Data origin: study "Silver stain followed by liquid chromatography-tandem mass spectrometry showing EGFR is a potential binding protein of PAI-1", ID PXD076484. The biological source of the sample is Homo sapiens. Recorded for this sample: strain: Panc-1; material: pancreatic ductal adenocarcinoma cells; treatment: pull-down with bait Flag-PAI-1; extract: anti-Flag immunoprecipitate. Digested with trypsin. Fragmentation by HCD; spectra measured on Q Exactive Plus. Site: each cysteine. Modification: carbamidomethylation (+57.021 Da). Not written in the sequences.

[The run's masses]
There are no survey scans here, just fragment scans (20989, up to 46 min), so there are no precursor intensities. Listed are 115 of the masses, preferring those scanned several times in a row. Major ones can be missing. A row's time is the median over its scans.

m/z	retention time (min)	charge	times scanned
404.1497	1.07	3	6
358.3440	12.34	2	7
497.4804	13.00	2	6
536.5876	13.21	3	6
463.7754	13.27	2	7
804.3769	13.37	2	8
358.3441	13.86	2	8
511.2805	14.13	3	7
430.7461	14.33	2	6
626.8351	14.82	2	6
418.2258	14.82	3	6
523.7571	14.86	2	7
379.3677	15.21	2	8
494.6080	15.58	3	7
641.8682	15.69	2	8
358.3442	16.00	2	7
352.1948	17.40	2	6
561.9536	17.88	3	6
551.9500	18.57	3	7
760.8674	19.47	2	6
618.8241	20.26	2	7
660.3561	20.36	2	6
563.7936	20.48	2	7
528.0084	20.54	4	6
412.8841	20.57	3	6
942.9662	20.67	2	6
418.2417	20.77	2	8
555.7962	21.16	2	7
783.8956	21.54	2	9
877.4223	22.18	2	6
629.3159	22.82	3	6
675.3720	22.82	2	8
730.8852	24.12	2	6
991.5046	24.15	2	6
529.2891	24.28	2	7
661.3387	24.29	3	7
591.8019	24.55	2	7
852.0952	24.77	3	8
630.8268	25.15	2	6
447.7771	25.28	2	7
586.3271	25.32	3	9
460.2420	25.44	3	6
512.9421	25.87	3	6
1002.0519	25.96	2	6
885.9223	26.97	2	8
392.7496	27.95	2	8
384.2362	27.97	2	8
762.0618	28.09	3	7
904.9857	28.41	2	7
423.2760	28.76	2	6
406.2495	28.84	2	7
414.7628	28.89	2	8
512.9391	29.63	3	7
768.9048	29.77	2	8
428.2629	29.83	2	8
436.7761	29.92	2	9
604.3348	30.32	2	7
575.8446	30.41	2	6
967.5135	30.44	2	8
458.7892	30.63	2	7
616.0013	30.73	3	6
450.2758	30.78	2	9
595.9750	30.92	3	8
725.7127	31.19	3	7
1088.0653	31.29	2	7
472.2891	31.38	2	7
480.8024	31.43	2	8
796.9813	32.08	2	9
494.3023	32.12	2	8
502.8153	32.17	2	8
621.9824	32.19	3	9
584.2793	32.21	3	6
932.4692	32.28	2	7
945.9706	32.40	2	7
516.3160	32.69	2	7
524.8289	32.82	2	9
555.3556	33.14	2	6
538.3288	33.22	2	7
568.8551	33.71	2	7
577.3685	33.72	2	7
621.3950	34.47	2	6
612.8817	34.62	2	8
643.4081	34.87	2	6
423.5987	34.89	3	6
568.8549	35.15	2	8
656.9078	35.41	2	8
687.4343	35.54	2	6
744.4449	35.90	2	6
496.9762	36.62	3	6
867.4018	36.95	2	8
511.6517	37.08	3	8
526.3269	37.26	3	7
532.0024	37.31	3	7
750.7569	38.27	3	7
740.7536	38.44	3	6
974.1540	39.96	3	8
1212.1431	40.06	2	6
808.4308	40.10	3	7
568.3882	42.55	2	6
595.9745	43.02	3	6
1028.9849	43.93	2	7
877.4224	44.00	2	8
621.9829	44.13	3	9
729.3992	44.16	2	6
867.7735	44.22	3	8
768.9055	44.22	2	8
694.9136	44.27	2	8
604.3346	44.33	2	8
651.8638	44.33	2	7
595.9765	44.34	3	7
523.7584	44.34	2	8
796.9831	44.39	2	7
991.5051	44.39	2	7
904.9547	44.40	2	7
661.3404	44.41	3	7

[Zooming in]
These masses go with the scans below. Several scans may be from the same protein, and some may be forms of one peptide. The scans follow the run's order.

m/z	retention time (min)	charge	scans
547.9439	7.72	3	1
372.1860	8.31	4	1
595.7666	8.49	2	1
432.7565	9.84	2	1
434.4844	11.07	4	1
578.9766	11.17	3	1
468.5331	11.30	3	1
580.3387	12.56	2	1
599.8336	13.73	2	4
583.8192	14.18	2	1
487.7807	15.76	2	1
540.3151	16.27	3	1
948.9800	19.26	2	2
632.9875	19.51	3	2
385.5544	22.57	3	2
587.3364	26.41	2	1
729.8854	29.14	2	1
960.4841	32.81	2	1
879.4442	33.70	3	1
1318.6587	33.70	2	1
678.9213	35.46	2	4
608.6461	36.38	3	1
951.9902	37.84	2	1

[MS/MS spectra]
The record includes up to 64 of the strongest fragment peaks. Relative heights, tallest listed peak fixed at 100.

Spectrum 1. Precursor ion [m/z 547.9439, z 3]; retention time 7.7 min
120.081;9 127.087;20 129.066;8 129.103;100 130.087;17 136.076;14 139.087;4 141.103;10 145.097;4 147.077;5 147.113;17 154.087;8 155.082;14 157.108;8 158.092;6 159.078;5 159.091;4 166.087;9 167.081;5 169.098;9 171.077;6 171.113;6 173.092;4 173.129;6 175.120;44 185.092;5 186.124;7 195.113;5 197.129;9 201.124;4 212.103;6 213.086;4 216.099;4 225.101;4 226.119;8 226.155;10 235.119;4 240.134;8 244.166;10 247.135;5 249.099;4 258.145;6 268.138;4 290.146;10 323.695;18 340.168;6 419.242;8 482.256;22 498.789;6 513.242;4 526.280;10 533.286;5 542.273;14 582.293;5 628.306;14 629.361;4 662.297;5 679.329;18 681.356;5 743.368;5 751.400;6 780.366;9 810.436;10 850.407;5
Top candidate: RQHAADTSEARPFR
Conf.: 99%
Other candidates: none
Fragment annotation: 175.120 y1+, 482.256 y8++, 323.695 y5++, 679.329 b6+, 542.273 precursor-NH3+++, 120.081 imm(F), 157.108 y1-H2O+, 419.242 y3+, 158.092 y1-NH3+, 340.168 b6++, 247.135 b4++, 743.368 y13++, 662.297 b6-NH3+, 629.361 y5-NH3+, 268.138 b2-NH3+

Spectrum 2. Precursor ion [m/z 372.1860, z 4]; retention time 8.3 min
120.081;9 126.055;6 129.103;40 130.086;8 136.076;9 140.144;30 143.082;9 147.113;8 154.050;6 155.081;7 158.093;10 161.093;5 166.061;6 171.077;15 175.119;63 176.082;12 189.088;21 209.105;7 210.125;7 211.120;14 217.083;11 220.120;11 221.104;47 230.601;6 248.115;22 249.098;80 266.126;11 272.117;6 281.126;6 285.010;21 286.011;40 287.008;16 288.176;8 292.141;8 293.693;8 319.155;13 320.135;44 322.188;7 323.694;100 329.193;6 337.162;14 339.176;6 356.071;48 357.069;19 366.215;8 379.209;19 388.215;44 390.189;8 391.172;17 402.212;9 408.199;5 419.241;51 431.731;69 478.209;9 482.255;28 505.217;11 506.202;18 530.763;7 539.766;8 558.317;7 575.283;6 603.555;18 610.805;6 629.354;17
Compared with scan 1, the neutral mass is about 156.09 Da lighter. The peaks in common include scan 1's y1+, y3+, y5++ and y8++.
Top candidate: QHAADTSEARPFR
Conf.: 99%
Other candidates: none
Fragment annotation: 323.694 y5++, 249.098 b2-NH3+, 431.731 y7++, 175.119 y1+, 419.241 y3+, 388.215 y6++, 320.135 b3-NH3+, 482.255 y8++, 248.115 b2-H2O+, 189.088 int TS, 379.209 y6-H2O++, 506.202 b5-NH3+, 391.172 b4-NH3+, 629.354 y5-NH3+, 171.077 int TS-H2O, 337.162 b3+, 319.155 b3-H2O+, 217.083 int DT, 266.126 b2+, 505.217 b5-H2O+, 158.093 y1-NH3+, 143.082 int AA, 402.212 y3-NH3+, 120.081 imm(F), 539.766 y9++, 288.176 y4++, 390.189 b4-H2O+, 210.125 y3++, 209.105 int HA, 530.763 y9-H2O++, 322.188 y2+, 558.317 y4-NH3+, 575.283 y10++, 610.805 y11++, 408.199 b4+, 161.093 int TS-CO

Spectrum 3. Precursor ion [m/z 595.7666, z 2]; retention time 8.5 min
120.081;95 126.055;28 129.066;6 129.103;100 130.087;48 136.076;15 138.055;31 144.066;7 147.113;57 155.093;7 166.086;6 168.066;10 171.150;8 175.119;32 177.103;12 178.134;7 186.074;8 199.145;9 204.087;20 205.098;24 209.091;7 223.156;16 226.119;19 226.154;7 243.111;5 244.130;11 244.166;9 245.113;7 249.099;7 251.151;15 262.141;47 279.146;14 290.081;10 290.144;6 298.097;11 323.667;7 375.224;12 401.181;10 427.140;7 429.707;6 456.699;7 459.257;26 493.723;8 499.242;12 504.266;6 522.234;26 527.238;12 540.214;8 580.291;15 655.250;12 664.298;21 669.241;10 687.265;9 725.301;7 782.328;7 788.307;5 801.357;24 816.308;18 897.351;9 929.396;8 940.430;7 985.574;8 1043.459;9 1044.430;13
Top candidate: FGGQHCEIDK
Conf.: 99%
Other candidates: none
Fragment annotation: 129.103 y1-H2O+, 120.081 imm(F), 147.113 y1+, 130.087 y1-NH3+, 262.141 y2+, 522.234 y9++, 205.098 b2+, 801.357 y6+, 664.298 y5+, 816.308 b7+, 1044.430 b9+, 177.103 a2+, 375.224 y3+, 527.238 b5+, 499.242 a5+, 244.130 y2-H2O+, 298.097 int HC, 401.181 y6++, 290.081 int CE, 1043.459 y9+, 687.265 b6+, 493.723 y8++, 929.396 b8+, 456.699 y7-NH3++, 245.113 y2-NH3+, 427.140 int HCE, 504.266 y4+, 243.111 int GGQ

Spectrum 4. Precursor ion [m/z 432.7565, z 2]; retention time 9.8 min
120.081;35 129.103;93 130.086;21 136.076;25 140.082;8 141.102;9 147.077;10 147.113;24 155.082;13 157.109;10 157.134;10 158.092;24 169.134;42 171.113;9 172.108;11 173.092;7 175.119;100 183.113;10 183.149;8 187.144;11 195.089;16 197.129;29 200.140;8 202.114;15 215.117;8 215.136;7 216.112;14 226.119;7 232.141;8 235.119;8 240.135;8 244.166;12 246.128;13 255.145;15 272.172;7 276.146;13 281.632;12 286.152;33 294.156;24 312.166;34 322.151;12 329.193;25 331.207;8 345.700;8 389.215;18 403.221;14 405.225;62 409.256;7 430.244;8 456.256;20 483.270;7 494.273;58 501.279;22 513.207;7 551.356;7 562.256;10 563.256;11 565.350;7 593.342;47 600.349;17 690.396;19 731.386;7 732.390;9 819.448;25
Top candidate: HLLATGPR
Conf.: 99%
Other candidates: none
Fragment annotation: 175.119 y1+, 593.342 b6+, 312.166 y3-NH3+, 329.193 y3+, 158.092 y1-NH3+, 501.279 y5+, 690.396 b7+, 255.145 y2-NH3+, 157.109 y1-H2O+, 345.700 b7++, 430.244 y4+, 483.270 y5-H2O+, 565.350 a6+, 272.172 y2+
Further peaks fit a co-eluting peptide: HGVHMMVATPGR [z=3] - 195.089 b2+, 232.141 y2+, 294.156 b3+, 562.256 b5+, 600.349 y6+, 731.386 y7+

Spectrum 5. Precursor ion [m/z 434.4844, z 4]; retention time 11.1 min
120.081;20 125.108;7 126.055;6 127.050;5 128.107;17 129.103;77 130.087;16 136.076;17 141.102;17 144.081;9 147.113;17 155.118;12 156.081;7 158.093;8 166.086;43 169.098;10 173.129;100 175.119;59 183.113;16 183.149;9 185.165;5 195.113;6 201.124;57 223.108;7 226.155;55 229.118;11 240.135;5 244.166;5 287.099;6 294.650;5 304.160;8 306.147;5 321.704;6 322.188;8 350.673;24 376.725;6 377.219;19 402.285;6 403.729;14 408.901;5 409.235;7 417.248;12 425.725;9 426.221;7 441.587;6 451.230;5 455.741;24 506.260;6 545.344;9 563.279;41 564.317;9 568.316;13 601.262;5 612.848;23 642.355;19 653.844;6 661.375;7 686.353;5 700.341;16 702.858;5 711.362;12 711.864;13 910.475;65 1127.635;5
Top candidate: LSLDGNPKPIHGTTER
Conf.: 99%
Other candidates: none
Fragment annotation: 173.129 a2+, 910.475 y8+, 175.119 y1+, 201.124 b2+, 226.155 int PK, 563.279 y5+, 455.741 y8++, 350.673 y6++, 700.341 y6+, 183.113 b2-H2O+, 568.316 y10++, 711.864 y13++ 13C, 711.362 y13++, 229.118 int LD, 304.160 y2+, 158.093 y1-NH3+, 287.099 int DGN, 653.844 y12++, 506.260 y4+

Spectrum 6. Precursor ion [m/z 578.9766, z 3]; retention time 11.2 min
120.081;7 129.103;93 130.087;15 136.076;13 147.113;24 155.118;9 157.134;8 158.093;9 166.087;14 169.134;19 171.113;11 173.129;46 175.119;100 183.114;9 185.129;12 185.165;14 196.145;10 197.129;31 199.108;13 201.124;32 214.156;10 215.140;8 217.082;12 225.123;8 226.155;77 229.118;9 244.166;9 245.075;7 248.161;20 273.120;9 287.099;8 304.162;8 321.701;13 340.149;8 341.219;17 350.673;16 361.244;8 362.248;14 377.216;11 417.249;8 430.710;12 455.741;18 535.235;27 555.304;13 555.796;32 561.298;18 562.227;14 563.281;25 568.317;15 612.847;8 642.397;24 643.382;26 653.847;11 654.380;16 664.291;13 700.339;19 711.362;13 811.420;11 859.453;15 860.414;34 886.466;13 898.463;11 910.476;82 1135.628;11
The same neutral mass as scan 5, at another charge and at about the same time. Recurring here: scan 5's y5+, y6+, y6++, y8+, y8++, y10++, y12++ and y13++.
Top candidate: LSLDGNPKPIHGTTER
Conf.: 99%
Other candidates: none
Fragment annotation: 175.119 y1+, 910.476 y8+, 173.129 a2+, 201.124 b2+, 563.281 y5+, 700.339 y6+, 455.741 y8++, 350.673 y6++, 568.317 y10++, 711.362 y13++, 653.847 y12++, 811.420 y15++, 1135.628 y10+, 158.093 y1-NH3+, 183.114 b2-H2O+, 304.162 y2+, 287.099 int DGN

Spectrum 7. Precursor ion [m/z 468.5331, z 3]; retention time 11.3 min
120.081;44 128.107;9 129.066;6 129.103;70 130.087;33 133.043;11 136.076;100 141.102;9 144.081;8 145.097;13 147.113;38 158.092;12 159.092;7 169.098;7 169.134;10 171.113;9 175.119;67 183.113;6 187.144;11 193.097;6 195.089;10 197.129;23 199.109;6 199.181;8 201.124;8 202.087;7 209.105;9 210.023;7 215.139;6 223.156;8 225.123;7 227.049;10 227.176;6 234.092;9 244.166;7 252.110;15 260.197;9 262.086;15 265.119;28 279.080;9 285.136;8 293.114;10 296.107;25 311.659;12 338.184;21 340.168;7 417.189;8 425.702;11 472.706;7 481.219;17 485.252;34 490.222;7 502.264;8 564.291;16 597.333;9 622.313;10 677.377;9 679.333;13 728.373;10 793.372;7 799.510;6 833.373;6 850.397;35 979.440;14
Top candidate: TCYEGNGHFYR
Conf.: 99%
Other candidates: none
Fragment annotation: 136.076 imm(Y), 175.119 y1+, 120.081 imm(F), 850.397 y7+, 485.252 y3+, 265.119 int YE-CO, 338.184 y2+, 481.219 y8-H2O++, 262.086 b2+, 979.440 y8+, 679.333 y5+, 311.659 y4++, 158.092 y1-NH3+, 425.702 y7++, 133.043 imm(C(cam)), 293.114 int YE, 195.089 int GH, 622.313 y4+, 234.092 a2+, 285.136 int HF, 417.189 y7-NH3++, 340.168 y5++, 490.222 y8++, 793.372 y6+, 833.373 y7-NH3+

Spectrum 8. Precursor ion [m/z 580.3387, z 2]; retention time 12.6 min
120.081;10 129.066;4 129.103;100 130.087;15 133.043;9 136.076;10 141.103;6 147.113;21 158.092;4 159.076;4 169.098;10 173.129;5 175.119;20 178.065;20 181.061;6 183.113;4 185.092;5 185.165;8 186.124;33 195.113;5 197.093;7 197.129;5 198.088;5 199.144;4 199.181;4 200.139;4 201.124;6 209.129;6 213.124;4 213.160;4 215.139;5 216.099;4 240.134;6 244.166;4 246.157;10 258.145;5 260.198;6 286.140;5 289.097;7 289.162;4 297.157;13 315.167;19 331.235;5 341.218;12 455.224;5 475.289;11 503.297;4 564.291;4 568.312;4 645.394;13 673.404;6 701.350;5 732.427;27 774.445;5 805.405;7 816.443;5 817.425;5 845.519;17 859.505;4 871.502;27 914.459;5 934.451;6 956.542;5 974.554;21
Top candidate: GKELSGLGSALK
Conf.: 99%
Other candidates: none
Fragment annotation: 129.103 y1-H2O+, 186.124 b2+, 732.427 y8+, 147.113 y1+, 974.554 y10+, 315.167 b3+, 845.519 y9+, 130.087 y1-NH3+, 297.157 b3-H2O+, 645.394 y7+, 475.289 y5+, 169.098 b2-NH3+, 260.198 y2+, 240.134 int LSG-H2O, 258.145 int LSG, 198.088 int GSA-H2O, 956.542 y10-H2O+, 331.235 y3+, 216.099 int GSA

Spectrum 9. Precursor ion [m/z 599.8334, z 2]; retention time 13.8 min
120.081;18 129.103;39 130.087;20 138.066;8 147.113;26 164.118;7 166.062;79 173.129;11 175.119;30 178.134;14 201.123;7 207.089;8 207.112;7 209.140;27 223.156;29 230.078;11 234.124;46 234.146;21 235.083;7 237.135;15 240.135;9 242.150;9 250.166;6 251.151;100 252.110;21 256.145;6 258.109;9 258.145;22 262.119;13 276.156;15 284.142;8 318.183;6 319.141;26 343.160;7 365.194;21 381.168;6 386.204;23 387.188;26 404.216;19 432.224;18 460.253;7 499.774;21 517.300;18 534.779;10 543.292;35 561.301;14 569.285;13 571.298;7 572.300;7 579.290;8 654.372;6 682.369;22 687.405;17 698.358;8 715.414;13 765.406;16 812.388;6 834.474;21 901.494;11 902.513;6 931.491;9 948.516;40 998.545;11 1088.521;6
Top candidate: IHNFGLIQEK
Conf.: 99%
Other candidates: none
Fragment annotation: 251.151 b2+, 234.124 int NF-CO, 948.516 y8+, 129.103 y1-H2O+, 543.292 y9++, 223.156 a2+, 147.113 y1+, 387.188 y3-NH3+, 319.141 int NFG, 386.204 y3-H2O+, 258.145 y2-H2O+, 682.369 b6+, 252.110 int HN, 365.194 b3+, 834.474 y7+, 130.087 y1-NH3+, 404.216 y3+, 517.300 y4+, 432.224 int NFGL, 120.081 imm(F), 687.405 y6+, 276.156 y2+, 262.119 int NF, 569.285 b5+, 534.779 y9-NH3++, 258.109 int QE, 931.491 y8-NH3+, 242.150 int IQ, 318.183 int FGL, 654.372 a6+

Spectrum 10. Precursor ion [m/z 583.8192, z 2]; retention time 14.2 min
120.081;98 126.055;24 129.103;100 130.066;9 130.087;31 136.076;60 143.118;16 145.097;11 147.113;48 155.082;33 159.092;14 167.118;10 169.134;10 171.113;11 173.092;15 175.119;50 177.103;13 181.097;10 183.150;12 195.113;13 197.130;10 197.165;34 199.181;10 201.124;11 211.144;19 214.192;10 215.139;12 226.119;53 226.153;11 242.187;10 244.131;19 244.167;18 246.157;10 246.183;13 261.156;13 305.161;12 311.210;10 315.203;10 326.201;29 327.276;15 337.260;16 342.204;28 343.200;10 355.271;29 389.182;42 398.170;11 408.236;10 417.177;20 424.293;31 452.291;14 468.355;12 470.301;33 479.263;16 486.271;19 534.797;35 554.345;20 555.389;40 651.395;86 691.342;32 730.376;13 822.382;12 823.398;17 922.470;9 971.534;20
Top candidate: [Gln->pyro-Glu]-QTGFVPPGRPK
Conf.: 98%
Other candidates: none
Fragment annotation: 129.103 y1-H2O+, 120.081 imm(F), 651.395 y6+, 147.113 y1+, 389.182 a4+, 130.087 y1-NH3+, 326.201 y6++, 554.345 y5+, 417.177 b4+, 244.167 y2+, 408.236 int PPGR
Further peaks fit a co-eluting peptide: ATAVMPDGQFK [z=2] - 173.092 b2+, 244.131 b3+, 343.200 b4+, 479.263 y4+, 691.342 y6+, 822.382 y7+

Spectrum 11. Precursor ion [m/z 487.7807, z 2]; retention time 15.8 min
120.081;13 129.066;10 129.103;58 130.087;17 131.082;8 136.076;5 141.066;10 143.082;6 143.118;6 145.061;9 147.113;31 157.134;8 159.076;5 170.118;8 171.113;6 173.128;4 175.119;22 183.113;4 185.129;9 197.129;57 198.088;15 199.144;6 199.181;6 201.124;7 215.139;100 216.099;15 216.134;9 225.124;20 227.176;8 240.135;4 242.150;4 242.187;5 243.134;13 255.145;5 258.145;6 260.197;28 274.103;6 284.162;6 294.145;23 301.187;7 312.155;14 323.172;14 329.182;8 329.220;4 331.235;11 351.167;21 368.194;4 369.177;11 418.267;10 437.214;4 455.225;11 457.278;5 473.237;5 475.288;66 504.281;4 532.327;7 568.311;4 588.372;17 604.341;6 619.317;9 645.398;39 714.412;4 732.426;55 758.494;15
Relative to scan 8, the neutral mass is about 185.12 Da lighter. Recurring here: that scan's y1+, y2+, y3+, y5+, y7+ and y8+.
Top candidate: ELSGLGSALK
Conf.: 99%
Other candidates: none
Fragment annotation: 215.139 a2+, 475.288 y5+, 129.103 y1-H2O+, 732.426 y8+, 645.398 y7+, 147.113 y1+, 260.197 y2+, 225.124 b2-H2O+, 588.372 y6+, 130.087 y1-NH3+, 198.088 int GSA-H2O, 216.099 int GSA, 312.155 b3-H2O+, 243.134 b2+, 369.177 b4-H2O+, 331.235 y3+, 418.267 y4+, 141.066 int SA-H2O, 185.129 int AL, 145.061 int SG, 157.134 int AL-CO, 329.182 int LGSA, 131.082 int SA-CO, 201.124 int LS, 258.145 int LSG, 143.118 int GL-CO, 171.113 int GL, 457.278 y5-H2O+, 159.076 int SA, 242.187 y2-H2O+, 714.412 y8-H2O+, 183.113 int LS-H2O, 240.135 int LSG-H2O, 173.128 int LS-CO

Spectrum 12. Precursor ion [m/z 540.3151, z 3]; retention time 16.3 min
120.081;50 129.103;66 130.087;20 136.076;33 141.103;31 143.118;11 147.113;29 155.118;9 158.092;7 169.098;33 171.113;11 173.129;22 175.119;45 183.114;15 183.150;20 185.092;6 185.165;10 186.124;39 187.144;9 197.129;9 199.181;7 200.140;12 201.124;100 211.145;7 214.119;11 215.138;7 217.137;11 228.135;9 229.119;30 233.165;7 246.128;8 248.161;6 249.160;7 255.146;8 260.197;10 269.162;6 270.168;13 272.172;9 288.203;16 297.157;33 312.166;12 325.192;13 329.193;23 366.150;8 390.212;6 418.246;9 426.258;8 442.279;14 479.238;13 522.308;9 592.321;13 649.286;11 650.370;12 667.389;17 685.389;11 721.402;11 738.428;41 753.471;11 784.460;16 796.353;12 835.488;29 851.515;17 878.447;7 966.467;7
Top candidate: AKVTLN[Deamidated]GVPAQPLGPR
Conf.: 90%
Other candidates: none
Fragment annotation: 175.119 y1+, 738.428 y7+, 297.157 int PAQ, 141.103 b3-H2O++, 835.488 y8+, 329.193 y3+, 667.389 y6+, 784.460 b8+, 183.114 b2-NH3+, 442.279 y4+, 270.168 y5++, 650.370 y6-NH3+, 312.166 y3-NH3+, 200.140 b2+, 721.402 y7-NH3+, 685.389 b7+, 418.246 y8++, 522.308 y5-NH3+, 272.172 y2+, 255.146 y2-NH3+, 158.092 y1-NH3+

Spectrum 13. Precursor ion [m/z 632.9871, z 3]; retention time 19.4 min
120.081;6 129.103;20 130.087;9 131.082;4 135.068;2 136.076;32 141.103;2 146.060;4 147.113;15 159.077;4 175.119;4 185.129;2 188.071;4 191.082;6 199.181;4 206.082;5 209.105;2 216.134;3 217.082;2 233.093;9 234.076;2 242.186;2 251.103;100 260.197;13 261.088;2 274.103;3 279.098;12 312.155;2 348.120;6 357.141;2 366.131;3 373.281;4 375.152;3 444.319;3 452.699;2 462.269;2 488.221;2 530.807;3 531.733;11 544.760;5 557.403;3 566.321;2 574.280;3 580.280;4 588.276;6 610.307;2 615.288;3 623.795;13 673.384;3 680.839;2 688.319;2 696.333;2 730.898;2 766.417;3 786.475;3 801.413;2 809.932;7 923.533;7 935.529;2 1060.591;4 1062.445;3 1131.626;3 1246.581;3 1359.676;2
Top candidate: DYSADTLAHHNDIALLK
Conf.: 99%
Other candidates: none
Fragment annotation: 251.103 a2+, 136.076 imm(Y), 129.103 y1-H2O+, 147.113 y1+, 260.197 y2+, 279.098 b2+, 130.087 y1-NH3+, 923.533 y8+, 809.932 y15++, 348.120 b3-H2O+, 373.281 y3+, 159.077 int SA, 1060.591 y9+, 131.082 int SA-CO, 444.319 y4+, 786.475 y7+, 673.384 y12++, 375.152 int SADT, 557.403 y5+, 274.103 int SAD, 766.417 y14++, 1131.626 y10+, 366.131 b3+, 730.898 y13++, 242.186 y2-H2O+, 185.129 int LA, 209.105 int AH, 801.413 y15-NH3++, 217.082 int DT, 566.321 y10++, 462.269 y8++, 261.088 b2-H2O+

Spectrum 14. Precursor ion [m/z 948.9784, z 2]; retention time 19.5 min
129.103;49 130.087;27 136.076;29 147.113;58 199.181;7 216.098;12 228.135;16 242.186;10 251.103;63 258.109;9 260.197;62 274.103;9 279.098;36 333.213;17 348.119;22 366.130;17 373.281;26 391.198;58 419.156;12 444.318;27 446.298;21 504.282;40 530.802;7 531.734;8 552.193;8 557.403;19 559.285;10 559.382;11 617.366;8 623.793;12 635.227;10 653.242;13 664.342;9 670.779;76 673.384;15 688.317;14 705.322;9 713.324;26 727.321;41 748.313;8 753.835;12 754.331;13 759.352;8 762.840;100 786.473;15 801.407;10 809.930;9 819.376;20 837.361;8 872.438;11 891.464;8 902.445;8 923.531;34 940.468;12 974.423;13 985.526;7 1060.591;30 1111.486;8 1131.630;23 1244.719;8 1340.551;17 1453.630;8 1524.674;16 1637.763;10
Same neutral mass as scan 13, at another charge and at about the same time. The peaks in common include scan 13's y4+, y5+, y7+, y8+, y9+, y10+, y12++ and y15++.
Top candidate: DYSADTLAHHNDIALLK
Conf.: 99%
Other candidates: none
Fragment annotation: 762.840 b14++, 670.779 b12++, 251.103 a2+, 260.197 y2+, 147.113 y1+, 129.103 y1-H2O+, 727.321 b13++, 279.098 b2+, 923.531 y8+, 1060.591 y9+, 136.076 imm(Y), 444.318 y4+, 130.087 y1-NH3+, 373.281 y3+, 1131.630 y10+, 348.119 b3-H2O+, 819.376 b15++, 557.403 y5+, 366.130 b3+, 1340.551 b12+, 1524.674 b14+, 786.473 y7+, 673.384 y12++, 653.242 b6+, 974.423 b9+, 754.331 b14-NH3++, 753.835 b14-H2O++, 940.468 precursor-NH3++, 419.156 b4-H2O+, 635.227 b6-H2O+, 1637.763 b15+, 242.186 y2-H2O+, 274.103 int SAD, 809.930 y15++, 1111.486 b10+, 552.193 b5+, 1453.630 b13+, 748.313 b7-H2O+, 1244.719 y11+, 837.361 b8+, 891.464 y16++, 530.802 y9++

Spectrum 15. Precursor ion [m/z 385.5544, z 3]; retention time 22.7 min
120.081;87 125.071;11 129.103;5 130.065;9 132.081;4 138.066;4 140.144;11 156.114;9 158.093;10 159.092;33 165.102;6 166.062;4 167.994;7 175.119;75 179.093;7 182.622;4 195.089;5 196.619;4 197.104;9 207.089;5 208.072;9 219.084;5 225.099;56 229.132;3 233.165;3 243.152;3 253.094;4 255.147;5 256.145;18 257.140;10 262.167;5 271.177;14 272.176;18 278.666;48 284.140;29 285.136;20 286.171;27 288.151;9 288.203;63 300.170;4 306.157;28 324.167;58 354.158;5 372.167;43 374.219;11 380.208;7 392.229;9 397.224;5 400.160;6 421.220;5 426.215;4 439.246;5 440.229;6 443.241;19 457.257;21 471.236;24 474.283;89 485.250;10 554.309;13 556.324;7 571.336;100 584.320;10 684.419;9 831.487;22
Top candidate: VSHFLPWIR
Conf.: 99%
Other candidates: none
Fragment annotation: 571.336 y4+, 474.283 y3+, 120.081 imm(F), 175.119 y1+, 288.203 y2+, 324.167 b3+, 225.099 int SH, 372.167 int SHF, 159.092 imm(W), 284.140 int PW, 306.157 b3-H2O+, 286.171 y4++, 471.236 b4+, 831.487 y6+, 457.257 y3-NH3+, 285.136 int HF, 443.241 a4+, 256.145 int PW-CO, 272.176 int WI-CO, 271.177 y2-NH3+, 554.309 y4-NH3+, 485.250 int SHFL, 158.093 y1-NH3+, 257.140 int HF-CO, 584.320 b5+, 197.104 int SH-CO, 684.419 y5+, 556.324 a5+, 354.158 int SHF-H2O, 397.224 int LPW, 207.089 int SH-H2O, 300.170 int WI, 229.132 y3-NH3++

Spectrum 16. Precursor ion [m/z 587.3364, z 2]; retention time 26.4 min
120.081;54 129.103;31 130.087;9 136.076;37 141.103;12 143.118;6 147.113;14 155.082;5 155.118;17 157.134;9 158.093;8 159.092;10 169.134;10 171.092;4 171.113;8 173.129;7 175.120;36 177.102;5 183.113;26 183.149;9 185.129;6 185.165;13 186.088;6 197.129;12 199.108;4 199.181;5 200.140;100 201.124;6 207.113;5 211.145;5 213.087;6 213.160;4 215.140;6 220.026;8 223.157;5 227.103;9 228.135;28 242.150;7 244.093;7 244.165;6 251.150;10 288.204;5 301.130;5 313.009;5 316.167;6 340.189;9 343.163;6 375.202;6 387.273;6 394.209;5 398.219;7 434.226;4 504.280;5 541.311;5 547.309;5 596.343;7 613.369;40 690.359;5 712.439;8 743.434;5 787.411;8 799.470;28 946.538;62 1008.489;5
Top candidate: NIFSVPEIVR
Conf.: 99%
Other candidates: none
Fragment annotation: 200.140 a2+, 946.538 y8+, 120.081 imm(F), 613.369 y5+, 175.120 y1+, 799.470 y7+, 228.135 b2+, 185.165 int IV-CO, 197.129 int VP, 169.134 int VP-CO, 227.103 int PE, 340.189 int PEI, 158.093 y1-NH3+, 712.439 y6+, 596.343 y5-NH3+, 387.273 y3+, 375.202 b3+, 213.160 int IV, 199.108 int PE-CO
Further peaks fit a co-eluting peptide: IHFPLATYAPVISAEK [z=3] - 147.113 y1+, 251.150 b2+, 398.219 b3+, 434.226 y4+, 547.309 y5+, 743.434 y7+

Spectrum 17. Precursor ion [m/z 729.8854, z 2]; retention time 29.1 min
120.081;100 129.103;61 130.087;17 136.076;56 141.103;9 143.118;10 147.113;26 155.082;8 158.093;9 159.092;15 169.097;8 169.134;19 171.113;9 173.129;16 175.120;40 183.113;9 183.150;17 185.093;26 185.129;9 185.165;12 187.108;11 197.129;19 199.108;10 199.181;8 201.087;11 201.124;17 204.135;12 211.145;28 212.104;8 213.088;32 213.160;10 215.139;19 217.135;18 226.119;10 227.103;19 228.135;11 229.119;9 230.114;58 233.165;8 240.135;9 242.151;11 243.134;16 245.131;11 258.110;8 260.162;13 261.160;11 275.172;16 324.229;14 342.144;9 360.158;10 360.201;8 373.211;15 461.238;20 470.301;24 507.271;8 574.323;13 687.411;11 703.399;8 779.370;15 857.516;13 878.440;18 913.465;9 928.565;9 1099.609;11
Top candidate: N[Deamidated]PFGNAGLLLGEAGK
Conf.: 98%
Other candidates: none
Fragment annotation: 120.081 imm(F), 129.103 y1-H2O+, 213.088 b2+, 185.093 a2+, 147.113 y1+, 461.238 y5+, 130.087 y1-NH3+, 275.172 y3+, 574.323 y6+, 857.516 y9+, 204.135 y2+, 1099.609 y12+, 242.151 int AGL, 687.411 y7+, 187.108 y2-NH3+, 360.158 b3+, 342.144 b3-H2O+, 258.110 int GEA

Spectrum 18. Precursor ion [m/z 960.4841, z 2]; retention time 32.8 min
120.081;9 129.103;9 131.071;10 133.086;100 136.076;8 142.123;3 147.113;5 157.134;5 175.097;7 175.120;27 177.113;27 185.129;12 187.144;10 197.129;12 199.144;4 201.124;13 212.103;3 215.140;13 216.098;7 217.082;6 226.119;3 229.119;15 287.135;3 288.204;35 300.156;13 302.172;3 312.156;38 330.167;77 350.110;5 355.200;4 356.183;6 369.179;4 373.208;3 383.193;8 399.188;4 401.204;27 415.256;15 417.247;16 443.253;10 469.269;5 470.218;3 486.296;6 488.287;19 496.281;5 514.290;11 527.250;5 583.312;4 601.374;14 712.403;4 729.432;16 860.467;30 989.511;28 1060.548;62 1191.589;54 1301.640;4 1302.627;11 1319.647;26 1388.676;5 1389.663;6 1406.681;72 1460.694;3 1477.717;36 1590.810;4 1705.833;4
Top candidate: LTDLASQMAEMQLAELR
Conf.: 99%
Other candidates: none
Fragment annotation: 330.167 b3+, 1406.681 y12+, 1060.548 y9+, 1191.589 y10+, 312.156 b3-H2O+, 1477.717 y13+, 288.204 y2+, 860.467 y7+, 989.511 y8+, 401.204 int TDLA, 175.120 y1+, 1319.647 y11+, 488.287 y4+, 417.247 y3+, 729.432 y6+, 415.256 a4+, 229.119 int DL, 601.374 y5+, 201.124 int DL-CO, 215.140 b2+, 300.156 int DLA, 185.129 int LA, 197.129 b2-H2O+, 514.290 b5+, 1302.627 y11-NH3+, 443.253 b4+, 187.144 a2+, 216.098 int SQ, 1389.663 y12-NH3+, 486.296 a5+, 217.082 int TD, 496.281 b5-H2O+, 157.134 int LA-CO, 1388.676 y12-H2O+, 583.312 b6-H2O+, 1705.833 y15+, 1590.810 y14+, 712.403 y6-NH3+, 1301.640 y11-H2O+, 287.135 int ASQ, 1460.694 y13-NH3+, 302.172 a3+

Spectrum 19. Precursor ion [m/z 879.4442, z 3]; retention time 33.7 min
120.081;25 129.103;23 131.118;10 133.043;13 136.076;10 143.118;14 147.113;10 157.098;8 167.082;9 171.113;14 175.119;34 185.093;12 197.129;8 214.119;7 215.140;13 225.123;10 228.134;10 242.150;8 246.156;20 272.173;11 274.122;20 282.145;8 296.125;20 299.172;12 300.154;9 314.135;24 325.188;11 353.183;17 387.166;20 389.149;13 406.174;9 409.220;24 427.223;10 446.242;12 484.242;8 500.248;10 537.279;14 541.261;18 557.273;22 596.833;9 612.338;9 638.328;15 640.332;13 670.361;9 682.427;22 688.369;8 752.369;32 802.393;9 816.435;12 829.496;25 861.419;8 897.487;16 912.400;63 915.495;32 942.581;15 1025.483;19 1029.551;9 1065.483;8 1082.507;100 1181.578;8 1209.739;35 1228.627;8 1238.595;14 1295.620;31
Top candidate: ELGAFGLQVPSELGGVGLCNTQYAR
Conf.: 99%
Other candidates: none
Fragment annotation: 1082.507 y9+, 912.400 y7+, 175.119 y1+, 915.495 b9+, 752.369 y6+, 1295.620 y12+, 120.081 imm(F), 409.220 y3+, 314.135 int PSE, 129.103 int GV-CO, 557.273 b6-H2O+, 296.125 int PSE-H2O, 246.156 y2+, 1025.483 y8+, 541.261 int PSELGG, 353.183 b4-H2O+, 897.487 b9-H2O+, 638.328 y5+, 143.118 int LG-CO, 171.113 int LG, 1238.595 y11+, 537.279 y4+, 215.140 a2+, 133.043 imm(C(cam)), 446.242 int FGLQ, 299.172 int GLQ, 185.093 int PS, 325.188 int QVP, 136.076 imm(Y), 427.223 int PSEL, 500.248 b5-H2O+, 225.123 b2-H2O+, 228.134 int QV, 670.361 b7-H2O+, 167.082 int PS-H2O, 300.154 b3+, 1181.578 y10+, 688.369 b7+, 197.129 int VP, 484.242 int PSELG, 157.098 int GV, 282.145 b3-H2O+, 1065.483 y9-NH3+, 242.150 int LQ, 861.419 y16++, 1228.627 b12+, 214.119 int GGV
Further peaks fit a co-eluting peptide: LCDCPGLIFPSLLPR [z=2] - 272.173 y2+, 274.122 b2+, 389.149 b3+, 682.427 y6+, 829.496 y7+, 942.581 y8+, 1209.739 y11+

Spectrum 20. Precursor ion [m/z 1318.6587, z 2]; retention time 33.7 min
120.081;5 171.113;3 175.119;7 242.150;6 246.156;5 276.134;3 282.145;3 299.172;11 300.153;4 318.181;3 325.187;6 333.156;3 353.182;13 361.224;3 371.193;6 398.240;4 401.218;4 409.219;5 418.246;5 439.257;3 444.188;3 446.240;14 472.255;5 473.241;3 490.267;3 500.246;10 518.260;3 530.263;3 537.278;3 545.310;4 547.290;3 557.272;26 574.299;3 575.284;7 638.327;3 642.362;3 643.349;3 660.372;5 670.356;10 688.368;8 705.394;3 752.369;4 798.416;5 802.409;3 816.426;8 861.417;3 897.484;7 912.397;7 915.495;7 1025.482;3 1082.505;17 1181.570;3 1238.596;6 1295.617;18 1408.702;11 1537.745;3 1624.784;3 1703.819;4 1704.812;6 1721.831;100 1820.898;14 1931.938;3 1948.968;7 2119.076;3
Same neutral mass as scan 19, in a different charge state and at about the same time. The peaks in common include that scan's y6+, y7+, y8+, y9+, y10+, y11+, y12+ and y16++.
Top candidate: ELGAFGLQVPSELGGVGLCNTQYAR
Conf.: 99%
Other candidates: none
Fragment annotation: 1721.831 y16+, 557.272 b6-H2O+, 1295.617 y12+, 1082.505 y9+, 1820.898 y17+, 446.240 int FGLQ, 353.182 b4-H2O+, 299.172 int GLQ, 1408.702 y13+, 500.246 b5-H2O+, 670.356 b7-H2O+, 816.426 b8+, 688.368 b7+, 897.484 b9-H2O+, 175.119 y1+, 915.495 b9+, 575.284 b6+, 1948.968 y18+, 912.397 y7+, 371.193 b4+, 1238.596 y11+, 242.150 int LQ, 1704.812 y16-NH3+, 325.187 int QVP, 409.219 y3+, 246.156 y2+, 660.372 a7+, 120.081 imm(F), 798.416 b8-H2O+, 300.153 b3+, 1703.819 y16-H2O+, 752.369 y6+, 398.240 int GLQV, 1624.784 y15+, 333.156 int GAFG, 861.417 y16++, 1931.938 y18-NH3+, 638.327 y5+, 537.278 y4+, 282.145 b3-H2O+, 171.113 int LG, 276.134 int GAF, 318.181 int FGL, 518.260 b5+, 490.267 a5+, 2119.076 y20+, 1181.570 y10+, 1537.745 y14+, 1025.482 y8+, 547.290 a6+

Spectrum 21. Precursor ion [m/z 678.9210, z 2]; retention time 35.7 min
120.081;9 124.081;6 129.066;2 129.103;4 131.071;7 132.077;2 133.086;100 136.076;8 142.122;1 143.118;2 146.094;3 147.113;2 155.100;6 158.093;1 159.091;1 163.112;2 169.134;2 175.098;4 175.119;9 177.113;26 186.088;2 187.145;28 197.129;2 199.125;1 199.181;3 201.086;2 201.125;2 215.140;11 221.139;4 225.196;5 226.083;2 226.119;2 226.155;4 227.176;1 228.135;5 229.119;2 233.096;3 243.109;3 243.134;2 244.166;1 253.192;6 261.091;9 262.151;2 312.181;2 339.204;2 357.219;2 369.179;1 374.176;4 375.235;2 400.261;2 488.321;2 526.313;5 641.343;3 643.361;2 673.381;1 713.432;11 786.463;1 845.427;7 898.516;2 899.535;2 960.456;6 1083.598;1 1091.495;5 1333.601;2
Top candidate: unknown

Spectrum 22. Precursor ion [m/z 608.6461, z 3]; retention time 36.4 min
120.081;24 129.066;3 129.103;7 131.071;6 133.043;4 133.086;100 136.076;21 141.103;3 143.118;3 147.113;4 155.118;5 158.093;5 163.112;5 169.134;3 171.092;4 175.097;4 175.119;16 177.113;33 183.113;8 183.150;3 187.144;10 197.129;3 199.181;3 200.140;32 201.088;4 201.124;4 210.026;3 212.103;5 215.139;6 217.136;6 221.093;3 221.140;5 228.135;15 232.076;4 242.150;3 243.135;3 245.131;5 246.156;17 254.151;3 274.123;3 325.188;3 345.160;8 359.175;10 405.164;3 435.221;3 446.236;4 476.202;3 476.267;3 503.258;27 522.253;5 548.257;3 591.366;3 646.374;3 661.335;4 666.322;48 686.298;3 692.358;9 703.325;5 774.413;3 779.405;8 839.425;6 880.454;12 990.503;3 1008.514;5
Top candidate: NLMLCALQTIYGAEAR
Conf.: 99%
Other candidates: none
Fragment annotation: 666.322 y6+, 200.140 a2+, 503.258 y5+, 136.076 imm(Y), 246.156 y2+, 175.119 y1+, 228.135 b2+, 880.454 y8+, 359.175 b3+, 345.160 int LCA, 779.405 y7+, 158.093 y1-NH3+, 703.325 b6+, 1008.514 y9+, 446.236 y4+, 133.043 imm(C(cam)), 990.503 y9-H2O+, 405.164 int MLC, 686.298 b6-NH3+, 476.202 int MLCA

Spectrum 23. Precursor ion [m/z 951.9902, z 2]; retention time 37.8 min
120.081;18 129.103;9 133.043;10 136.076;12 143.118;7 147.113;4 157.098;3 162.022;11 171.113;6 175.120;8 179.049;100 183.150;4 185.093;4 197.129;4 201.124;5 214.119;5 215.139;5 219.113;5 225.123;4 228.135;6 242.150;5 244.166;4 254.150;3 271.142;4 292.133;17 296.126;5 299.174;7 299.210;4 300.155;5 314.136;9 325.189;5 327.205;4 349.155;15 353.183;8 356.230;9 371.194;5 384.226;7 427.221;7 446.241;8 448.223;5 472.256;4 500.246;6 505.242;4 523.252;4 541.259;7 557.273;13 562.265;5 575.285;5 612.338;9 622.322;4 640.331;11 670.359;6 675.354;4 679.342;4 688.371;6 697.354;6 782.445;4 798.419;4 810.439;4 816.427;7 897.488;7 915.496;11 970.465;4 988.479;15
Relative to scan 20, the neutral mass is about 733.34 Da lighter. Recurring here: scan 20's b3+, b4+, b6+, b7+, b8+ and b9+. Shifted by that mass: that scan's y10+ to 448.223 (y4+ here), y13+ to 675.354 (y7+ here), y16+ to 988.479 (y10+ here).
Top candidate: ELGAFGLQVPSELGGVGLC
Conf.: 99%
Other candidates: none
Fragment annotation: 179.049 y1+, 120.081 imm(F), 292.133 y2+, 349.155 y3+, 988.479 y10+, 557.273 b6-H2O+, 915.496 b9+, 133.043 imm(C(cam)), 129.103 int GV-CO, 314.136 int PSE, 446.241 int FGLQ, 353.183 b4-H2O+, 816.427 b8+, 299.174 int GLQ, 427.221 int PSEL, 143.118 int LG-CO, 897.488 b9-H2O+, 228.135 int QV, 670.359 b7-H2O+, 171.113 int LG, 688.371 b7+, 296.126 int PSE-H2O, 562.265 y6+, 219.113 int AF, 325.189 int QVP, 214.119 int GGV, 300.155 b3+, 242.150 int LQ, 448.223 y4+, 575.285 b6+, 215.139 a2+, 371.194 b4+, 185.093 int PS, 505.242 y5+, 225.123 b2-H2O+, 798.419 b8-H2O+, 271.142 int GGVG, 197.129 int VP, 327.205 int LGGV, 970.465 y10-H2O+, 675.354 y7+, 157.098 int GV

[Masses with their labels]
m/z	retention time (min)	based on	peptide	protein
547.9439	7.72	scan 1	RQHAADTSEARPFR	SPATS2L
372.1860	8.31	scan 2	QHAADTSEARPFR	SPATS2L
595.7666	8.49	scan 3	FGGQHCEIDK	PLAU
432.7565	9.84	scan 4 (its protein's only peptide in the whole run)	HLLATGPR	SYTL3 (rests on one peptide)
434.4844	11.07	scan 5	LSLDGNPKPIHGTTER	SPATS2L
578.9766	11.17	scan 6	LSLDGNPKPIHGTTER	SPATS2L
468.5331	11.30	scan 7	TCYEGNGHFYR	PLAU
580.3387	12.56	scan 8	GKELSGLGSALK	ACADVL
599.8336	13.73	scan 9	IHNFGLIQEK	ACADVL
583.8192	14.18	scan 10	[Gln->pyro-Glu]-QTGFVPPGRPK	EXOC3
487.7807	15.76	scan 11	ELSGLGSALK	ACADVL
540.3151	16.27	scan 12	AKVTLN[Deamidated]GVPAQPLGPR	ICAM1
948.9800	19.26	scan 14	DYSADTLAHHNDIALLK	PLAU
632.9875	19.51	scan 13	DYSADTLAHHNDIALLK	PLAU
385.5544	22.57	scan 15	VSHFLPWIR	PLAU
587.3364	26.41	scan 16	NIFSVPEIVR	EXOC3
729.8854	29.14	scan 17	N[Deamidated]PFGNAGLLLGEAGK	ACADVL
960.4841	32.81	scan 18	LTDLASQMAEMQLAELR	SPATS2L
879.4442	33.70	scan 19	ELGAFGLQVPSELGGVGLCNTQYAR	ACADVL
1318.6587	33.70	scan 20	ELGAFGLQVPSELGGVGLCNTQYAR	ACADVL
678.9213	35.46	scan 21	probably an ethoxylated polymer, in a series 44.026 Da apart in neutral mass	-
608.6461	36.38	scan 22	NLMLCALQTIYGAEAR	SDHA
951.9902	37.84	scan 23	ELGAFGLQVPSELGGVGLC	ACADVL

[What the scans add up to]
- Scans 1, 2, 5, 6 and 18: 4 peptides of SPATS2-like protein (SPATS2L, Q9NUQ6). These scans cover residues 158-173, 299-315 and 511-524 of its 558 residues.
- Scans 3, 7, 13, 14 and 15: 4 peptides of Urokinase-type plasminogen activator (PLAU, P00749). These scans cover residues 57-66, 69-79, 264-280 and 412-420 of its 431 residues.
- Scans 8, 9, 11, 17, 19, 20 and 23: 6 peptides of Very long-chain specific acyl-CoA dehydrogenase, mitochondrial (ACADVL, P49748). These scans cover residues 138-162, 373-382 and 481-507 of its 655 residues.
- Scans 10 and 16: 2 peptides of Exocyst complex component 3 (EXOC3, O60645). These scans cover residues 118-127 and 232-242 of its 745 residues.